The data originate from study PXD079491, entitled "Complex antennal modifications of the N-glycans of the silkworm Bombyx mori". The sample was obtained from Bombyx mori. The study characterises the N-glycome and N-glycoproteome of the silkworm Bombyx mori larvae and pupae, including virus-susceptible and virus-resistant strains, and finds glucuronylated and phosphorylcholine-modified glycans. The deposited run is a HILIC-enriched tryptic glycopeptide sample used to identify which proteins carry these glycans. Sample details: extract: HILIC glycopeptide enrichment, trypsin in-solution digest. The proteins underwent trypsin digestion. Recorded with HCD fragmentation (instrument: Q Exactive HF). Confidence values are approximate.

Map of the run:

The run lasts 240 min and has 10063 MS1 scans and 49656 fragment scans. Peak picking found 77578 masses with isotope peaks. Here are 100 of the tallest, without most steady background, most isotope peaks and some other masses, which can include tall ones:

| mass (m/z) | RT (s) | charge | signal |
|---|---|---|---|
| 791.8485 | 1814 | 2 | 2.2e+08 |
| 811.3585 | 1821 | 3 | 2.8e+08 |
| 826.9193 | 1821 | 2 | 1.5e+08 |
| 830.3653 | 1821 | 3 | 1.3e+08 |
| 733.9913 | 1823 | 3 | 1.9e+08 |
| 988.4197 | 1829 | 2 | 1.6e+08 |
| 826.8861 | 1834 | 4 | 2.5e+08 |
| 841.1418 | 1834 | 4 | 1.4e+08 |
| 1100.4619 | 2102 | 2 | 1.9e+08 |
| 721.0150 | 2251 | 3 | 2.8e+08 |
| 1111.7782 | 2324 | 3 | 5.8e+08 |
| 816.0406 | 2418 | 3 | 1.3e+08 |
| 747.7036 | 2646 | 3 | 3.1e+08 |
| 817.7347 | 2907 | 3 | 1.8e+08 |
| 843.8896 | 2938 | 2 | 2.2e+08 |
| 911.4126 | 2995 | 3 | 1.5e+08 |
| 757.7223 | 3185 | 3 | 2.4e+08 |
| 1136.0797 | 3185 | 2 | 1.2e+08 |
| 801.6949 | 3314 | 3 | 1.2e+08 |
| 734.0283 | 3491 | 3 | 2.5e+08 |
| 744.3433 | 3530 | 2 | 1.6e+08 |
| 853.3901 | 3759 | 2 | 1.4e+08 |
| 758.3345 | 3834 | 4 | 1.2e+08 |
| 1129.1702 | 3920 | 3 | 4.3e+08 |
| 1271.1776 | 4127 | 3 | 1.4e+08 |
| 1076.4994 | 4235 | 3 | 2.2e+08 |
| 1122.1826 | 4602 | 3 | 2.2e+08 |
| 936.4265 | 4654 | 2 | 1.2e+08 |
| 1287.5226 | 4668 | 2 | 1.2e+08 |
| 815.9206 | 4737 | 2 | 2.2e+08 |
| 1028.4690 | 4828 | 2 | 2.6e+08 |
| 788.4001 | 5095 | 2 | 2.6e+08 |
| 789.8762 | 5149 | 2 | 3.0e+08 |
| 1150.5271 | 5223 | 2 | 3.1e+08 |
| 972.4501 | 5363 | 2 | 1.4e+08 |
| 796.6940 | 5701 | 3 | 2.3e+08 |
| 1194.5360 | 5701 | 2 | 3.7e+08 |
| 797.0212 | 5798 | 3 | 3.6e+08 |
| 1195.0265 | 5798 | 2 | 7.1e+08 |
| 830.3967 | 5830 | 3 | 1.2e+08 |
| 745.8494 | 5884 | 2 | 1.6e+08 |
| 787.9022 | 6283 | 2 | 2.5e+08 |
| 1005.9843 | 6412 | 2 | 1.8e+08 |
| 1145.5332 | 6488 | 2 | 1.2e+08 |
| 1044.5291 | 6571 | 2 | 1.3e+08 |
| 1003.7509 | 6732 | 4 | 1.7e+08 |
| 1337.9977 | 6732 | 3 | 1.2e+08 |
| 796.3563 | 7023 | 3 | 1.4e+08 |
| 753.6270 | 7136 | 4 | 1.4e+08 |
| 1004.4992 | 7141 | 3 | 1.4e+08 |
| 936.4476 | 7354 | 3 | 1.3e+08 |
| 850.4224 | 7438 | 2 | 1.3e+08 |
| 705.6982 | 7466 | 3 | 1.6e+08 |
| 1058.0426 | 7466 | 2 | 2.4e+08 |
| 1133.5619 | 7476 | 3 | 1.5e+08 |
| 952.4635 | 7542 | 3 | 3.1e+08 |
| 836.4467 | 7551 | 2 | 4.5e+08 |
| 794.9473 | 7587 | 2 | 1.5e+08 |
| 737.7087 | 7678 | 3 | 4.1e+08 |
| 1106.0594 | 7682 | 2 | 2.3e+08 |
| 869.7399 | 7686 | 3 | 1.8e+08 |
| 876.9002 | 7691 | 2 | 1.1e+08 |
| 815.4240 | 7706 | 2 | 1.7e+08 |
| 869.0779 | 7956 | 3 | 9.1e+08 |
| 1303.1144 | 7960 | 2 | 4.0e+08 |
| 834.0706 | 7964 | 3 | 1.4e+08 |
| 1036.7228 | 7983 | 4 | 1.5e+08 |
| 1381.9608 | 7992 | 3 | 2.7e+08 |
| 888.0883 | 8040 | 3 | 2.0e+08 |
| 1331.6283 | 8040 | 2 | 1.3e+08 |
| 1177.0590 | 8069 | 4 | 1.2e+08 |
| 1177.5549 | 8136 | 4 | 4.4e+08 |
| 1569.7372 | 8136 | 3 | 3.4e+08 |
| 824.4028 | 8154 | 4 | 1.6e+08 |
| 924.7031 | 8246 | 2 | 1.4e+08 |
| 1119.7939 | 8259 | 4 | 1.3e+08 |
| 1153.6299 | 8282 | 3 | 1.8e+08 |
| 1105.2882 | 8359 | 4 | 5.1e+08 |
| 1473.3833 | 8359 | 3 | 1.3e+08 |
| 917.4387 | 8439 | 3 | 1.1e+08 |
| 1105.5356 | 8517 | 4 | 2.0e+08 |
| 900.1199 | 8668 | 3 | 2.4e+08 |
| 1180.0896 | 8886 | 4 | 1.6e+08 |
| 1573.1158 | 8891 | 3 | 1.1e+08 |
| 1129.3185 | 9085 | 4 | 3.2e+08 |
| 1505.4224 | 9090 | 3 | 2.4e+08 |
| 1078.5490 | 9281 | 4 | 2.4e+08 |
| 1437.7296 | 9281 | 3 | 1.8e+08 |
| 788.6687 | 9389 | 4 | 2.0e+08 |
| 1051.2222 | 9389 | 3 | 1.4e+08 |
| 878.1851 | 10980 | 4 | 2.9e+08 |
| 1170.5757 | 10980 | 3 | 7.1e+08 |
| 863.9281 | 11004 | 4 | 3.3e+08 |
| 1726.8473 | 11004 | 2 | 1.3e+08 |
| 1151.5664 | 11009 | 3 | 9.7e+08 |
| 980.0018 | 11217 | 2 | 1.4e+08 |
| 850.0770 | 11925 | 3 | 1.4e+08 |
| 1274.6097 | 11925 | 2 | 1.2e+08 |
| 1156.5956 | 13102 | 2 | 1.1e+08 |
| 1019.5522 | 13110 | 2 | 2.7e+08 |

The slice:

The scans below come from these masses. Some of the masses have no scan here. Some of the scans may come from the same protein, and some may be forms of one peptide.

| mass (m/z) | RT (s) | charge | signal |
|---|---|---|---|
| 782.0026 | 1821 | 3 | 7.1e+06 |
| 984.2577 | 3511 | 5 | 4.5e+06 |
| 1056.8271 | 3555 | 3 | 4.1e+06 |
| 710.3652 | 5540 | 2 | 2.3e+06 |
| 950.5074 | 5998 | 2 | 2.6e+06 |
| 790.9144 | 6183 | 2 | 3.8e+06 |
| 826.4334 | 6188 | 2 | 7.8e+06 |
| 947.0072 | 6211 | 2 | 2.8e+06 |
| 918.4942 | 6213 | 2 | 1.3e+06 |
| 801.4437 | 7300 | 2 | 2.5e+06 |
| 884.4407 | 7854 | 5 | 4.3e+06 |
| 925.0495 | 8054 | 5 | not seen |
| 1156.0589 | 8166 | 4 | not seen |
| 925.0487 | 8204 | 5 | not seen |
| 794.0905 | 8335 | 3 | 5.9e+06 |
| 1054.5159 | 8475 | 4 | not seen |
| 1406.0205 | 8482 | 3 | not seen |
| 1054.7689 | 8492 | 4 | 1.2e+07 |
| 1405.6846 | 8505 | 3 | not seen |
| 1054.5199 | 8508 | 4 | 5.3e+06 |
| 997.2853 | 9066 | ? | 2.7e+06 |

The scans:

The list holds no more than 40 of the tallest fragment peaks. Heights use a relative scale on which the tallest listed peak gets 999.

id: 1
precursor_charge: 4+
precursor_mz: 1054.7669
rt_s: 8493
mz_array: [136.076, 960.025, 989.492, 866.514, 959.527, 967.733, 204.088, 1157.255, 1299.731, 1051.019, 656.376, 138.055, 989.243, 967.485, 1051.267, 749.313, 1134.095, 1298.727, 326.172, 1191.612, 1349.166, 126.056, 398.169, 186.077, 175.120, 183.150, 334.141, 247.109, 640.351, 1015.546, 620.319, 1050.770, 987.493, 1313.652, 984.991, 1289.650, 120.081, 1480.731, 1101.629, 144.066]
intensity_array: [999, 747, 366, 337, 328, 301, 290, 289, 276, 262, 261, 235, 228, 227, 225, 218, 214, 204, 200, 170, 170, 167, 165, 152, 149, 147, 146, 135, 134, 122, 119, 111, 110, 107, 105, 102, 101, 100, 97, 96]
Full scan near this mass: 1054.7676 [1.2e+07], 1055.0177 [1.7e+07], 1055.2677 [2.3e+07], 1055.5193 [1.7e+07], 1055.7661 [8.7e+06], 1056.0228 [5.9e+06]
Leading candidate: YTSPDGQPIDLAYVADEN[+0.9840]GYQPQGSHLPTPHPIPEAIAR
Probability correct: 30%
Close rivals: YTSPDGQPIDLAYVADENGYQPQ[+0.9840]GSHLPTPHPIPEAIAR - 10%; YTSPDGQPIDLAYVADENGYQ[+0.9840]PQGSHLPTPHPIPEAIAR - 5%; YTSPDGQPIDLAYVADENGYQPQGSHLPTPHPIPEAIAR with an M+1 precursor - 5%
From: Larval cuticle protein LCP-17 (LCP17, O02387), if the peptide is right
Explained peaks (first sequence): 136.076 is Y immonium | 960.025 is y18^2 M+1 | 866.514 is y8 | 959.527 is y18^2 | 1299.731 is y12 M+1 | 656.376 is y6 | 749.313 is b7 | 1298.727 is y12 | 326.172 is int(PID) | 398.169 is int(PDGQ) | 175.120 is y1 | 334.141 is b3-H2O | 247.109 is b2-H2O | 620.319 is int(PQGSHL)

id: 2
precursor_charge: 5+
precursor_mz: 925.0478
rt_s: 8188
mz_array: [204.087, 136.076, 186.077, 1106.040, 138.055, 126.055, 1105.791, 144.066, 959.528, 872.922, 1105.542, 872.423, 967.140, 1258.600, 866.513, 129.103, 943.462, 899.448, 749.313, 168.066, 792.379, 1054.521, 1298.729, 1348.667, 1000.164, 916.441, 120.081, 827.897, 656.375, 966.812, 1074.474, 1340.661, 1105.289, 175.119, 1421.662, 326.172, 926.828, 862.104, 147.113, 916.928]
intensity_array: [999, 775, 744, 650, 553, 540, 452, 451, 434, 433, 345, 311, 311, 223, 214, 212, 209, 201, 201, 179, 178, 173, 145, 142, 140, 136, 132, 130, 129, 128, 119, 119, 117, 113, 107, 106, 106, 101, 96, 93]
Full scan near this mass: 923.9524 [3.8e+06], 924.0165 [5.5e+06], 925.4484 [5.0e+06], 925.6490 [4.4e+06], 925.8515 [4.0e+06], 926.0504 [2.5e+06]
Leading candidate: unidentified

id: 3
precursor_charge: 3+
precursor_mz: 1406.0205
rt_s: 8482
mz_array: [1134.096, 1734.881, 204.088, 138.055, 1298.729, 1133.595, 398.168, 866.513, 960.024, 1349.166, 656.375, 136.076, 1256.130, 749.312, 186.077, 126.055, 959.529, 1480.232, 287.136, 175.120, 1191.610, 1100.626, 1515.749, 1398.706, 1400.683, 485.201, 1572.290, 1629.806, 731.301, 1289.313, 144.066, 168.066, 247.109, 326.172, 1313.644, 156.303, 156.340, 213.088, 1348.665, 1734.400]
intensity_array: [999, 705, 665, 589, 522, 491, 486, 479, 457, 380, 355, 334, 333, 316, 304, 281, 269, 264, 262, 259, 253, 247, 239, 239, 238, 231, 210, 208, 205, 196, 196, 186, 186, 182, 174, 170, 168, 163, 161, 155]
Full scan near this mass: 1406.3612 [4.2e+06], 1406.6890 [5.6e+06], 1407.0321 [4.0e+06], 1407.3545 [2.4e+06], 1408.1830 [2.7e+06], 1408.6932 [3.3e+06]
Leading candidate: YTSPDGQPIDLAYVADEN[+0.9840]GYQPQGSHLPTPHPIPEAIAR
Probability correct: 60%
Close rivals: none in contention
From: Larval cuticle protein LCP-17 (LCP17, O02387), if the peptide is right
Explained peaks: 1134.096 is y21^2 M+1 | 1298.729 is y12 | 1133.595 is y21^2 | 398.168 is int(PDGQ) | 866.513 is y8 | 960.024 is y18^2 M+1 | 1349.166 is y25^2 M+1 | 656.375 is y6 | 136.076 is Y immonium | 749.312 is b7 | 959.529 is y18^2 | 175.120 is y1 | 1100.626 is y10 | 731.301 is b7-H2O | 247.109 is b2-H2O | 326.172 is int(PID) | 1348.665 is y25^2

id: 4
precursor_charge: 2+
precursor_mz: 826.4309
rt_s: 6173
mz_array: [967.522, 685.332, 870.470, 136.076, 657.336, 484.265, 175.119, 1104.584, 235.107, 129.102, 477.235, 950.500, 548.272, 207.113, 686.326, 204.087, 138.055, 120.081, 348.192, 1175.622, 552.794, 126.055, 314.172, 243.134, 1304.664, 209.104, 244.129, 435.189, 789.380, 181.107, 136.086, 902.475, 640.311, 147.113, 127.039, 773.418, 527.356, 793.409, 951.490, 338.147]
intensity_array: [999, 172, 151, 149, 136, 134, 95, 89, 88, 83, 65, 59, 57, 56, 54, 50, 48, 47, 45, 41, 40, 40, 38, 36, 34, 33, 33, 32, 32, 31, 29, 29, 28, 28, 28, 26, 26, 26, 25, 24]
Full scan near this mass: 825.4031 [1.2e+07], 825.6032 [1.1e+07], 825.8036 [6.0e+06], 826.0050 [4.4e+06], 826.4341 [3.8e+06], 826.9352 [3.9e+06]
Leading candidate: AYIEAHPPSPSVVER
Probability correct: 99%
Close rivals: none in contention
From: Larval cuticle protein LCP-17 (LCP17, O02387)
Explained peaks: 967.522 is y9 | 685.332 is b6 | 870.470 is y8 | 136.076 is Y immonium | 657.336 is a6 | 484.265 is y9^2 | 175.119 is y1 | 1104.584 is y10 | 235.107 is b2 | 477.235 is b4 | 950.500 is y9-NH3 | 548.272 is b5 | 207.113 is a2 | 348.192 is b3 | 1175.622 is y11 | 552.794 is y10^2 | 314.172 is int(IEA) | 243.134 is int(IE) | 1304.664 is y12 | 209.104 is int(AH) | 181.107 is int(AH-CO) | 773.418 is y7 | 338.147 is int(EAH)

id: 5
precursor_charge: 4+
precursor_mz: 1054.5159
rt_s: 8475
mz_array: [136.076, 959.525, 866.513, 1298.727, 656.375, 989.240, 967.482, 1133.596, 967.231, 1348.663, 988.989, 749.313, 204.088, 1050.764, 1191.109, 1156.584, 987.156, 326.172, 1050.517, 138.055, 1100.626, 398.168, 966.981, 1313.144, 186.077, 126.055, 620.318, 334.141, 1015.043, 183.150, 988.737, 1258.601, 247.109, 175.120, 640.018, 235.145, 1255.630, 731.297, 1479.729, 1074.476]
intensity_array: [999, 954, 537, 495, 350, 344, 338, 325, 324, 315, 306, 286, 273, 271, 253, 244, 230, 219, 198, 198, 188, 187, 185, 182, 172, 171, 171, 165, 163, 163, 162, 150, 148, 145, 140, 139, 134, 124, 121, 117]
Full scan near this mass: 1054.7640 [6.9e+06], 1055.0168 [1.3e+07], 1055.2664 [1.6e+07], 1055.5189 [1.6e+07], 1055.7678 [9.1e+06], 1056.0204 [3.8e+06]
Leading candidate: YTSPDGQPIDLAYVADENGYQPQGSHLPTPHPIPEAIAR
Probability correct: 90%
Close rivals: none in contention
From: Larval cuticle protein LCP-17 (LCP17, O02387)
Explained peaks: 136.076 is Y immonium | 959.525 is y18^2 | 866.513 is y8 | 1298.727 is y12 | 656.375 is y6 | 1133.596 is y21^2 | 749.313 is b7 | 326.172 is int(PID) | 1100.626 is y10 | 398.168 is int(PDGQ) | 620.318 is int(PQGSHL) | 334.141 is b3-H2O | 1015.043 is y19-NH3^2 | 1258.601 is b12 | 247.109 is b2-H2O | 175.120 is y1 | 640.018 is y18^3 | 731.297 is b7-H2O | 1074.476 is b10

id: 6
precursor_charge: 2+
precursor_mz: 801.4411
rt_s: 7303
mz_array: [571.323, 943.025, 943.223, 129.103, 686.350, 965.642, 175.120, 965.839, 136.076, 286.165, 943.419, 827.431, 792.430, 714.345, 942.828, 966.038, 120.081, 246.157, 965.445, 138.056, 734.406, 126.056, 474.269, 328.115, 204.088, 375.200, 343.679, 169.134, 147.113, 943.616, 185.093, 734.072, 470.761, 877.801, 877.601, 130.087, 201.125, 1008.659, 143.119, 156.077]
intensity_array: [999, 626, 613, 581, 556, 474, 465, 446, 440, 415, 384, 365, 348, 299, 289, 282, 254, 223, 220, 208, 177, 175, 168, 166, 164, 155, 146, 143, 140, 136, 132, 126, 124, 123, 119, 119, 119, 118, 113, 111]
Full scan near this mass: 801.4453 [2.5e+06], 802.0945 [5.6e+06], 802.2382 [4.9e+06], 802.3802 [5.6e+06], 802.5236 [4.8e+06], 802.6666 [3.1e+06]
Leading candidate: NREELQLETLSIR with an M+1 precursor
Probability correct: 25%
Close rivals: SPFGKHRVVHYFK - 10%; N[+0.9840]REELQLETLSIR - 10%
From: Small nuclear ribonucleoprotein Sm D1 (732940, Q1HQ16), if the peptide is right
Explained peaks (first sequence): 175.120 is y1 | 792.430 is precursor-NH3^2

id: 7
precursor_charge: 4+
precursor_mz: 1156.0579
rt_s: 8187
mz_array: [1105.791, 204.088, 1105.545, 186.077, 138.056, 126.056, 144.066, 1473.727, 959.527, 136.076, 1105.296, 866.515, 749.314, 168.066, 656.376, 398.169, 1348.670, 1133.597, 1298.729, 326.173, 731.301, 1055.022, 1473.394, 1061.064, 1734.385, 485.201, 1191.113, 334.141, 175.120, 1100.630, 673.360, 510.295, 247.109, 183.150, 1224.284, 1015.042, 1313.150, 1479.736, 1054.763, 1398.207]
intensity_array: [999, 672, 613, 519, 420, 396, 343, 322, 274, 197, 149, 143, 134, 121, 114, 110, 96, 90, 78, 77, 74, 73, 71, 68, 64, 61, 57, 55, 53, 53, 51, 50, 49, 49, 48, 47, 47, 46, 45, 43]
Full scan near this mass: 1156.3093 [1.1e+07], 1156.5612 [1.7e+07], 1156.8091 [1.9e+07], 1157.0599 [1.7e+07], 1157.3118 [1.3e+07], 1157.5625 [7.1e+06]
Leading candidate: unknown

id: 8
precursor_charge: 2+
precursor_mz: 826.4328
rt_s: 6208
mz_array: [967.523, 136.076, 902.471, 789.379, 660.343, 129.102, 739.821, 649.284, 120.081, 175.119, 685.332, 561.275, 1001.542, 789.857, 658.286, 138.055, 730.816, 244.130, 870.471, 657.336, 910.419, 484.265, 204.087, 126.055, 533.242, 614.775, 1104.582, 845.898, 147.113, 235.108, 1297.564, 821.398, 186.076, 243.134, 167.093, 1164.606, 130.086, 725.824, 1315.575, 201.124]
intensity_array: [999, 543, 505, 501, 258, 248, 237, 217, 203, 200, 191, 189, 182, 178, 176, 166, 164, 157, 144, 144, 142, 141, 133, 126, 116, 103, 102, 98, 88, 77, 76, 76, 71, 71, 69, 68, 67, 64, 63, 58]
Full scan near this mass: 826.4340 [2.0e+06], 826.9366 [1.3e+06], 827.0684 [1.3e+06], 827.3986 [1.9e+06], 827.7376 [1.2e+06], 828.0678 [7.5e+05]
Same precursor as scan 4. Shared peaks include scan 4's b2, b6, y1, y8, y9, y9^2 and y10.
Leading candidate: AYIEAHPPSPSVVER
Probability correct: 90%
Close rivals: none in contention
From: Larval cuticle protein LCP-17 (LCP17, O02387)
Explained peaks: 967.523 is y9 | 136.076 is Y immonium | 175.119 is y1 | 685.332 is b6 | 870.471 is y8 | 657.336 is a6 | 484.265 is y9^2 | 1104.582 is y10 | 235.108 is b2

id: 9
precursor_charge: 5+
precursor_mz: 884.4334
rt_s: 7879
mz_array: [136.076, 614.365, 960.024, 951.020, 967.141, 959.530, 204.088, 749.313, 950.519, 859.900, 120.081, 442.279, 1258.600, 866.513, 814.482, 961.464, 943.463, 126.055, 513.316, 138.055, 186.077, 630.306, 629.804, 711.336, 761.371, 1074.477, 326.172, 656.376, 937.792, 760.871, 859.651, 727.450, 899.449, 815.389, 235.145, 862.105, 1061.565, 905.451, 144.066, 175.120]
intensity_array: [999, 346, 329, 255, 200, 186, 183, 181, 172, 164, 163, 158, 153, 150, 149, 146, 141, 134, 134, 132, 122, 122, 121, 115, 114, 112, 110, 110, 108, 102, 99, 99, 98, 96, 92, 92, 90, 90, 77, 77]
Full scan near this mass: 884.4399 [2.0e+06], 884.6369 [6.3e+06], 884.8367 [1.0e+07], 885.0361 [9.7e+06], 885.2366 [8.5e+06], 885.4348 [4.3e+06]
Leading candidate: unknown

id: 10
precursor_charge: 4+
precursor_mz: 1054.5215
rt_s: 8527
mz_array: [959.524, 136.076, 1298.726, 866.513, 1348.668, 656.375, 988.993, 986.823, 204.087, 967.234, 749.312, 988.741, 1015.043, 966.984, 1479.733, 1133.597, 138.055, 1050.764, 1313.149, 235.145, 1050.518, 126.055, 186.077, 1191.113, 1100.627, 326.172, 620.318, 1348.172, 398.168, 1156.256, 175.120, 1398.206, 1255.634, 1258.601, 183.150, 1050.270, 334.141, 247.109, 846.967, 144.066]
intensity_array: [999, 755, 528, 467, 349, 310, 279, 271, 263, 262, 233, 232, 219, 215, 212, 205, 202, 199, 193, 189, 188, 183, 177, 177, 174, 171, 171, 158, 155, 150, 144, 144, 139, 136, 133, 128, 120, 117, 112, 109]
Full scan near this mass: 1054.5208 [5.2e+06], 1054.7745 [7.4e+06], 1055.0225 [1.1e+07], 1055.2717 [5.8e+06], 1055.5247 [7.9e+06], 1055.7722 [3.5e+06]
The same precursor as scan 5. Recurring here: scan 5's b12, y1, y6, y8, y10, y12, y18^2 and y21^2.
Leading candidate: YTSPDGQPIDLAYVADENGYQPQGSHLPTPHPIPEAIAR
Probability correct: 90%
Close rivals: none in contention
From: Larval cuticle protein LCP-17 (LCP17, O02387)
Explained peaks: 959.524 is y18^2 | 136.076 is Y immonium | 1298.726 is y12 | 866.513 is y8 | 1348.668 is y25^2 M+1 | 656.375 is y6 | 749.312 is b7 | 1015.043 is y19-NH3^2 | 1133.597 is y21^2 | 1050.764 is precursor-NH3^4 M+2 | 1050.518 is precursor-NH3^4 M+1 | 1100.627 is y10 | 326.172 is int(PID) | 620.318 is int(PQGSHL) | 1348.172 is y25^2 | 398.168 is int(PDGQ) | 1156.256 is y32^3 | 175.120 is y1 | 1258.601 is b12 | 1050.270 is precursor-NH3^4 | 334.141 is b3-H2O | 247.109 is b2-H2O | 846.967 is y16^2

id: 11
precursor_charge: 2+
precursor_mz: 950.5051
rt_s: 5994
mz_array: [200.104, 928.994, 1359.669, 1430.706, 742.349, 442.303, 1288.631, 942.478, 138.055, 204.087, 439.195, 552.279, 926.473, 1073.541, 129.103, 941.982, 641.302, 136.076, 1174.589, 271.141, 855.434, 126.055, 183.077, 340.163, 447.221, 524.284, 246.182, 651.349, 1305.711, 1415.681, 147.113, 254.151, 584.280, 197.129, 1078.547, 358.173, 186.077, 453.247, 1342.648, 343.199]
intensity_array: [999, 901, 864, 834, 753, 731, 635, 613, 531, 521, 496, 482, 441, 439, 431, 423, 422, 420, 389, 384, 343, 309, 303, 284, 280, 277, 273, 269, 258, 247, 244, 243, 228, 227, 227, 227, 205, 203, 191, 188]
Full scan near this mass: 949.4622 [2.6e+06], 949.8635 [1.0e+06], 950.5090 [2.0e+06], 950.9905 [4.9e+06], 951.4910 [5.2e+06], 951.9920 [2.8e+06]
Leading candidate: ADVSHIAKSDEYAAPVVK
Probability correct: 55%
Close rivals: none in contention
From: Larval cuticle protein LCP-17 (LCP17, O02387), if the peptide is right
Explained peaks: 442.303 is y4 | 942.478 is precursor-NH3^2 M+1 | 129.103 is y1-H2O | 941.982 is precursor-NH3^2 | 136.076 is Y immonium | 246.182 is y2 | 147.113 is y1 | 1078.547 is y10

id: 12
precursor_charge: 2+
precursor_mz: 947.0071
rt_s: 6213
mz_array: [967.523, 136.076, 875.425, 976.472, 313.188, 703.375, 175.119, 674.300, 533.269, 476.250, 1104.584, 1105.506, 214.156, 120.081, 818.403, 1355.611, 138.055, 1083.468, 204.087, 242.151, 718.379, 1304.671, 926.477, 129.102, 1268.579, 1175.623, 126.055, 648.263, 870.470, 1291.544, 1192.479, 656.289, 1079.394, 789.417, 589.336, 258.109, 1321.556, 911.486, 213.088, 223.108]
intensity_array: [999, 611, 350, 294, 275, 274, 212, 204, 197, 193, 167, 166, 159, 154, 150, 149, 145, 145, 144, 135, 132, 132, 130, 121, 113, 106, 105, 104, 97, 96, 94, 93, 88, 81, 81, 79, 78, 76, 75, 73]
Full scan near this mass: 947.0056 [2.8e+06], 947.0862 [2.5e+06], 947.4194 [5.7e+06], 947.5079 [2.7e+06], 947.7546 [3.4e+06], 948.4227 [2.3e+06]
Relative to scan 8, this peptide measures about 241.15 Da heavier. Recurring here: scan 8's y1, y8, y9 and y10. Moved by the same mass: that scan's b2 to 476.250 (b4 here), b6 to 926.477 (b8 here).
Leading candidate: [+57.0215]-ALAYIEAHPPSPSVVER
Probability correct: 65%
Close rivals: none in contention
From: Larval cuticle protein LCP-17 (LCP17, O02387), if the peptide is right
Explained peaks: 967.523 is y9 | 136.076 is Y immonium | 313.188 is b3 | 175.119 is y1 | 476.250 is b4 | 1104.584 is y10 | 214.156 is a2 | 242.151 is b2 | 718.379 is b6 | 1304.671 is b12 | 926.477 is b8 | 1175.623 is y11 | 870.470 is y8 | 789.417 is b7 | 589.336 is b5

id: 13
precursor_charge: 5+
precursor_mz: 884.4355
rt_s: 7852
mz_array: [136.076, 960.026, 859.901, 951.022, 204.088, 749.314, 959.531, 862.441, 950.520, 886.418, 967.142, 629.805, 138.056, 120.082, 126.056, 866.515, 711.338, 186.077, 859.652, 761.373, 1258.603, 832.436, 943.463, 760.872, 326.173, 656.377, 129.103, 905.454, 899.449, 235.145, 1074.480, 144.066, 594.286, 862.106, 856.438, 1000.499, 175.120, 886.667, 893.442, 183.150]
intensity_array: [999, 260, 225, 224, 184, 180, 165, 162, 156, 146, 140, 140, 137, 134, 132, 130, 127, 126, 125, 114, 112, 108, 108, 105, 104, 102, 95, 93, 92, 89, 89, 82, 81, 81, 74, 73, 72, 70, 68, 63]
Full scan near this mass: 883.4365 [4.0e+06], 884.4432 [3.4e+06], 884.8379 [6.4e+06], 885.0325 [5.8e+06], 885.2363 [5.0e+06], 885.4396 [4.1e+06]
Leading candidate: no confident match

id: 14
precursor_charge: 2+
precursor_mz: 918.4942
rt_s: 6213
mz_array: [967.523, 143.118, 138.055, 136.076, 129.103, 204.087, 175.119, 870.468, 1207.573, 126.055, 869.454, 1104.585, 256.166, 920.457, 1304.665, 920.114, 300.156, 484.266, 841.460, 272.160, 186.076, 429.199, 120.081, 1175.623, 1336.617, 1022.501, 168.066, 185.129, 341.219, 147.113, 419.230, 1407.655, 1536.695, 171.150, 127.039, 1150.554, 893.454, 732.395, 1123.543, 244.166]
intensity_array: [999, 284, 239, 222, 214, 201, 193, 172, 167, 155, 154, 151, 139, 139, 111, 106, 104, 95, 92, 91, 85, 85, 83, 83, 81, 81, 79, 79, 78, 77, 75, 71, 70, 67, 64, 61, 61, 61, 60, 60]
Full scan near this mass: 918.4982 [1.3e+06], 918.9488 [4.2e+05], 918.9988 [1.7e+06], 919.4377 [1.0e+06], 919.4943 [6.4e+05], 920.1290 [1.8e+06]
Relative to scan 8, this peptide measures about 184.12 Da heavier. The peaks in common include that scan's y1, y8, y9, y9^2 and y10. Shifted by that mass: that scan's b2 to 419.230 (b4 here), b6 to 869.454 (b8 here).
Leading candidate: ALAYIEAHPPSPSVVER
Probability correct: 99%
Close rivals: none in contention
From: Larval cuticle protein LCP-17 (LCP17, O02387)
Explained peaks: 967.523 is y9 | 136.076 is Y immonium | 175.119 is y1 | 870.468 is y8 | 869.454 is b8 | 1104.585 is y10 | 256.166 is b3 | 1304.665 is y12 | 484.266 is y9^2 | 841.460 is a8 | 1175.623 is y11 | 185.129 is b2 | 419.230 is b4 | 732.395 is b7

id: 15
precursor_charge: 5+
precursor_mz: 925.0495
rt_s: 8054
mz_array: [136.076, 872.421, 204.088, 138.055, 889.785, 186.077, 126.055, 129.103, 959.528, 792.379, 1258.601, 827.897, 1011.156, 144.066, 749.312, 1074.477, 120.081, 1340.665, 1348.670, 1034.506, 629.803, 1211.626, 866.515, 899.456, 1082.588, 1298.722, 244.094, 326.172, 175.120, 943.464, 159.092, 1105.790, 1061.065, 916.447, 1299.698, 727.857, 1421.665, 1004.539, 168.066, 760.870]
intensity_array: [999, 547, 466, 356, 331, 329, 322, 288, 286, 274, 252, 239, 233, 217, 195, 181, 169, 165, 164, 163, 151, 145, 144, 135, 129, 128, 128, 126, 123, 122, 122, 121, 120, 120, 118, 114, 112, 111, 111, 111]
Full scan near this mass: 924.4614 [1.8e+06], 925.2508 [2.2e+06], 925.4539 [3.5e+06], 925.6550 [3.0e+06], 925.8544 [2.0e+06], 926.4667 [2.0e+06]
Leading candidate: unidentified

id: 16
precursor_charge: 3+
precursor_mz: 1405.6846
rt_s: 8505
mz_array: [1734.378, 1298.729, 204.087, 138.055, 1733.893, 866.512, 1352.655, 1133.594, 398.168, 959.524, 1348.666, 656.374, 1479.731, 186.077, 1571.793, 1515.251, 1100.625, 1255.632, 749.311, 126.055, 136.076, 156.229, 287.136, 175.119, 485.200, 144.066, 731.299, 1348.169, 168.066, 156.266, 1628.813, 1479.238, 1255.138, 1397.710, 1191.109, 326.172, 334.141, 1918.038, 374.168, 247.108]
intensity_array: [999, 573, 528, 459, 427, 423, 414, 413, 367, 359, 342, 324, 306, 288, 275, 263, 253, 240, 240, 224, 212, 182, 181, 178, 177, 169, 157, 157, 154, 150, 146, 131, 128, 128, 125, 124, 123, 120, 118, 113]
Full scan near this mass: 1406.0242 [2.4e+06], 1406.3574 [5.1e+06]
Same neutral mass as scan 5, at another charge. Recurring here: that scan's b7, y1, y6, y8, y10, y12, y18^2 and y21^2.
Leading candidate: YTSPDGQPIDLAYVADENGYQPQGSHLPTPHPIPEAIAR
Probability correct: 90%
Close rivals: none in contention
From: Larval cuticle protein LCP-17 (LCP17, O02387)
Explained peaks: 1298.729 is y12 | 1733.893 is y32^2 | 866.512 is y8 | 1133.594 is y21^2 | 398.168 is int(PDGQ) | 959.524 is y18^2 | 1348.666 is y25^2 M+1 | 656.374 is y6 | 1479.731 is y27^2 M+1 | 1100.625 is y10 | 1255.632 is y23^2 M+1 | 749.311 is b7 | 136.076 is Y immonium | 175.119 is y1 | 731.299 is b7-H2O | 1348.169 is y25^2 | 1628.813 is y30^2 | 1479.238 is y27^2 | 1255.138 is y23^2 | 1397.710 is y26^2 | 326.172 is int(PID) | 334.141 is b3-H2O | 1918.038 is y18 | 247.108 is b2-H2O

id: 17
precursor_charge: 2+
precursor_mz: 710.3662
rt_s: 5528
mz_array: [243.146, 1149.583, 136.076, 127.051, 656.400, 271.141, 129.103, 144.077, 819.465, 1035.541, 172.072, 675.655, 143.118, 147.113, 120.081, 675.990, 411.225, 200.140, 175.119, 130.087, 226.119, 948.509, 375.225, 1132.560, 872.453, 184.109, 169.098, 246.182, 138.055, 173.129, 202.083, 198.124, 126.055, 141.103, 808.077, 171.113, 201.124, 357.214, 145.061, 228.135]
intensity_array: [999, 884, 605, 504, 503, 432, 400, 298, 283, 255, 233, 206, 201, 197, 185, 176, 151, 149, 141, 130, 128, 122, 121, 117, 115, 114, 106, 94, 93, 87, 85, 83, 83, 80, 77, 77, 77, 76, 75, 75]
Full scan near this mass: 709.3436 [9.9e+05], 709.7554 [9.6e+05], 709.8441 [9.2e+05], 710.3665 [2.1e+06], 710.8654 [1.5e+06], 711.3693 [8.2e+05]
Leading candidate: [+57.0215]-NVNSEYPAIEVK
Probability correct: 85%
Close rivals: none in contention
From: Larval cuticle protein LCP-17 (LCP17, O02387)
Explained peaks: 243.146 is a2 | 1149.583 is y10 | 136.076 is Y immonium | 656.400 is y6 | 271.141 is b2 | 129.103 is y1-H2O | 144.077 is a1 | 819.465 is y7 | 1035.541 is y9 | 172.072 is b1 | 147.113 is y1 | 411.225 is int(PAIE) | 130.087 is y1-NH3 | 948.509 is y8 | 375.225 is y3 | 1132.560 is y10-NH3 | 169.098 is int(PA) | 246.182 is y2 | 202.083 is int(NS) | 141.103 is int(PA-CO) | 357.214 is y3-H2O

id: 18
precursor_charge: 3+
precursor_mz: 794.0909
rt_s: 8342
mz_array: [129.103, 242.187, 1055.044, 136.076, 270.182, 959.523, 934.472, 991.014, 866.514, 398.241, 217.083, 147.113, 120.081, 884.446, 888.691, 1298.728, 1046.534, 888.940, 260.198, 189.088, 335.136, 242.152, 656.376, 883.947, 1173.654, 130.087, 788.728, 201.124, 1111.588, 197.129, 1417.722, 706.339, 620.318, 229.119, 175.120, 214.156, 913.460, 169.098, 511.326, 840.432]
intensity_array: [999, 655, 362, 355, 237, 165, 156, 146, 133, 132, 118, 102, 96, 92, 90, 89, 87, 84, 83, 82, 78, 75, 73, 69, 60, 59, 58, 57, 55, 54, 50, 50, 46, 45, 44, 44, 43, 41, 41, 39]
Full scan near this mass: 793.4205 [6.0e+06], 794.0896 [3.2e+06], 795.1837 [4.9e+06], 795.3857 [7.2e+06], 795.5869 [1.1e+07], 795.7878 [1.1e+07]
Compared with scan 16, this peptide measures about 1834.78 Da lighter. Shared peaks include scan 16's y1, y6, y8, y12 and y18^2.
Leading candidate: NGYQPQGSHLPTPHPIPEAIAR
Probability correct: 90%
Close rivals: none in contention
From: Larval cuticle protein LCP-17 (LCP17, O02387)
Explained peaks: 136.076 is Y immonium | 959.523 is y18^2 | 866.514 is y8 | 1298.728 is y12 | 335.136 is b3 | 656.376 is y6 | 175.120 is y1

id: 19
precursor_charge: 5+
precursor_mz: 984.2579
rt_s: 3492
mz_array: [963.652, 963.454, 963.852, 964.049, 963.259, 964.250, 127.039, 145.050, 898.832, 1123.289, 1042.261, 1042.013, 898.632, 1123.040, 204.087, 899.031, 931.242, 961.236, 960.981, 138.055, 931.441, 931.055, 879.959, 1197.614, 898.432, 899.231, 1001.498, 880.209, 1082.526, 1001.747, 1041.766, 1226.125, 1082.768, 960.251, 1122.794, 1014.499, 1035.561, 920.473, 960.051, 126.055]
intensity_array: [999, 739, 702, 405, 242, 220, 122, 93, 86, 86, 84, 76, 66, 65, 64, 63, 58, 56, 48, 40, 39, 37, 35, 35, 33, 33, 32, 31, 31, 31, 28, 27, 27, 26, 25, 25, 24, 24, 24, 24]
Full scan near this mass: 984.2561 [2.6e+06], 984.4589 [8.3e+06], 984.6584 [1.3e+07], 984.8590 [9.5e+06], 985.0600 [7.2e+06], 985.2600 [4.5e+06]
Leading candidate: no reliable match

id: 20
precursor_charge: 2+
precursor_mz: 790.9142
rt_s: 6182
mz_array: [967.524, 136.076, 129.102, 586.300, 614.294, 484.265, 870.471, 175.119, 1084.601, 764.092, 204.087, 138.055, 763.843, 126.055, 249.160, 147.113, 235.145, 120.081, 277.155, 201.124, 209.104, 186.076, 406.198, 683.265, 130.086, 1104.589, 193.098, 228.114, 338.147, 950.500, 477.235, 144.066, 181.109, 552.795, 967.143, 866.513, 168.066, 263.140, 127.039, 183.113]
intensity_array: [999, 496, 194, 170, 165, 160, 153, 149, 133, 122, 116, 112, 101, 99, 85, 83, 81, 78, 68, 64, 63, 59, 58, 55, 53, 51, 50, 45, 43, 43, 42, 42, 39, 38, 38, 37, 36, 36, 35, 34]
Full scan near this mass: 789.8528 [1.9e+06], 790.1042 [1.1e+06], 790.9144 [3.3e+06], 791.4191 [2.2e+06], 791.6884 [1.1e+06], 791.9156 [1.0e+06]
Compared with scan 4, the neutral mass is about 71.03 Da lighter. Shared peaks include that scan's y1, y8, y9, y9^2, y10 and y10^2. Shifted by that mass: scan 4's b3 to 277.155 (b2 here), b4 to 406.198 (b3 here), b5 to 477.235 (b4 here), b6 to 614.294 (b5 here).
Leading candidate: YIEAHPPSPSVVER
Probability correct: 90%
Close rivals: none in contention
From: Larval cuticle protein LCP-17 (LCP17, O02387)
Explained peaks: 967.524 is y9 | 136.076 is Y immonium | 586.300 is a5 | 614.294 is b5 | 484.265 is y9^2 | 870.471 is y8 | 175.119 is y1 | 249.160 is a2 | 277.155 is b2 | 209.104 is int(AH) | 406.198 is b3 | 1104.589 is y10 | 338.147 is int(EAH) | 950.500 is y9-NH3 | 477.235 is b4 | 181.109 is int(AH-CO) | 552.795 is y10^2

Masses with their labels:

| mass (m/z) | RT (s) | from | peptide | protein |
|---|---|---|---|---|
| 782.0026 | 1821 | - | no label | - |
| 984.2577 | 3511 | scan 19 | no label | - |
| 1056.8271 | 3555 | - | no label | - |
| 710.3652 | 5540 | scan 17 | [+57.0215]-NVNSEYPAIEVK | LCP17 |
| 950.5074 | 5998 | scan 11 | ADVSHIAKSDEYAAPVVK (uncertain) | LCP17, if the peptide is right |
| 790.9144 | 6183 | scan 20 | YIEAHPPSPSVVER | LCP17 |
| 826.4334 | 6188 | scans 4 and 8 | AYIEAHPPSPSVVER | LCP17 |
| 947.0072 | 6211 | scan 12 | [+57.0215]-ALAYIEAHPPSPSVVER (uncertain) | LCP17, if the peptide is right |
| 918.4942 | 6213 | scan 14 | ALAYIEAHPPSPSVVER | LCP17 |
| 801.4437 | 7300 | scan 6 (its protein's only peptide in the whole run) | NREELQLETLSIR with an M+1 precursor (only a guess) | Small nuclear ribonucleoprotein Sm D1 (Q1HQ16), if the peptide is right (rests on one peptide) |
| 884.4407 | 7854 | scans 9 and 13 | no label | - |
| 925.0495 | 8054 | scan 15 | no label | - |
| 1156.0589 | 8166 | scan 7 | no label | - |
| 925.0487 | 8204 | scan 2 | no label | - |
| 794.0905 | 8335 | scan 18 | NGYQPQGSHLPTPHPIPEAIAR | LCP17 |
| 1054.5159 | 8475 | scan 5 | YTSPDGQPIDLAYVADENGYQPQGSHLPTPHPIPEAIAR | LCP17 |
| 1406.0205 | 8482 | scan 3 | YTSPDGQPIDLAYVADEN[+0.9840]GYQPQGSHLPTPHPIPEAIAR (uncertain) | LCP17, if the peptide is right |
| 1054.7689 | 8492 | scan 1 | YTSPDGQPIDLAYVADEN[+0.9840]GYQPQGSHLPTPHPIPEAIAR (only a guess) | LCP17, if the peptide is right |
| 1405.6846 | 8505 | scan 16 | YTSPDGQPIDLAYVADENGYQPQGSHLPTPHPIPEAIAR | LCP17 |
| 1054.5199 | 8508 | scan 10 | YTSPDGQPIDLAYVADENGYQPQGSHLPTPHPIPEAIAR | LCP17 |
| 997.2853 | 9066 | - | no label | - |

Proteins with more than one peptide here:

- Scans 4, 5, 8, 10, 14, 16, 17, 18 and 20: 6 peptides of Larval cuticle protein LCP-17 (LCP17, O02387). These scans cover residues 64-75 and 80-135 of its 143 residues. Scans 1, 3, 11 and 12 may belong here too.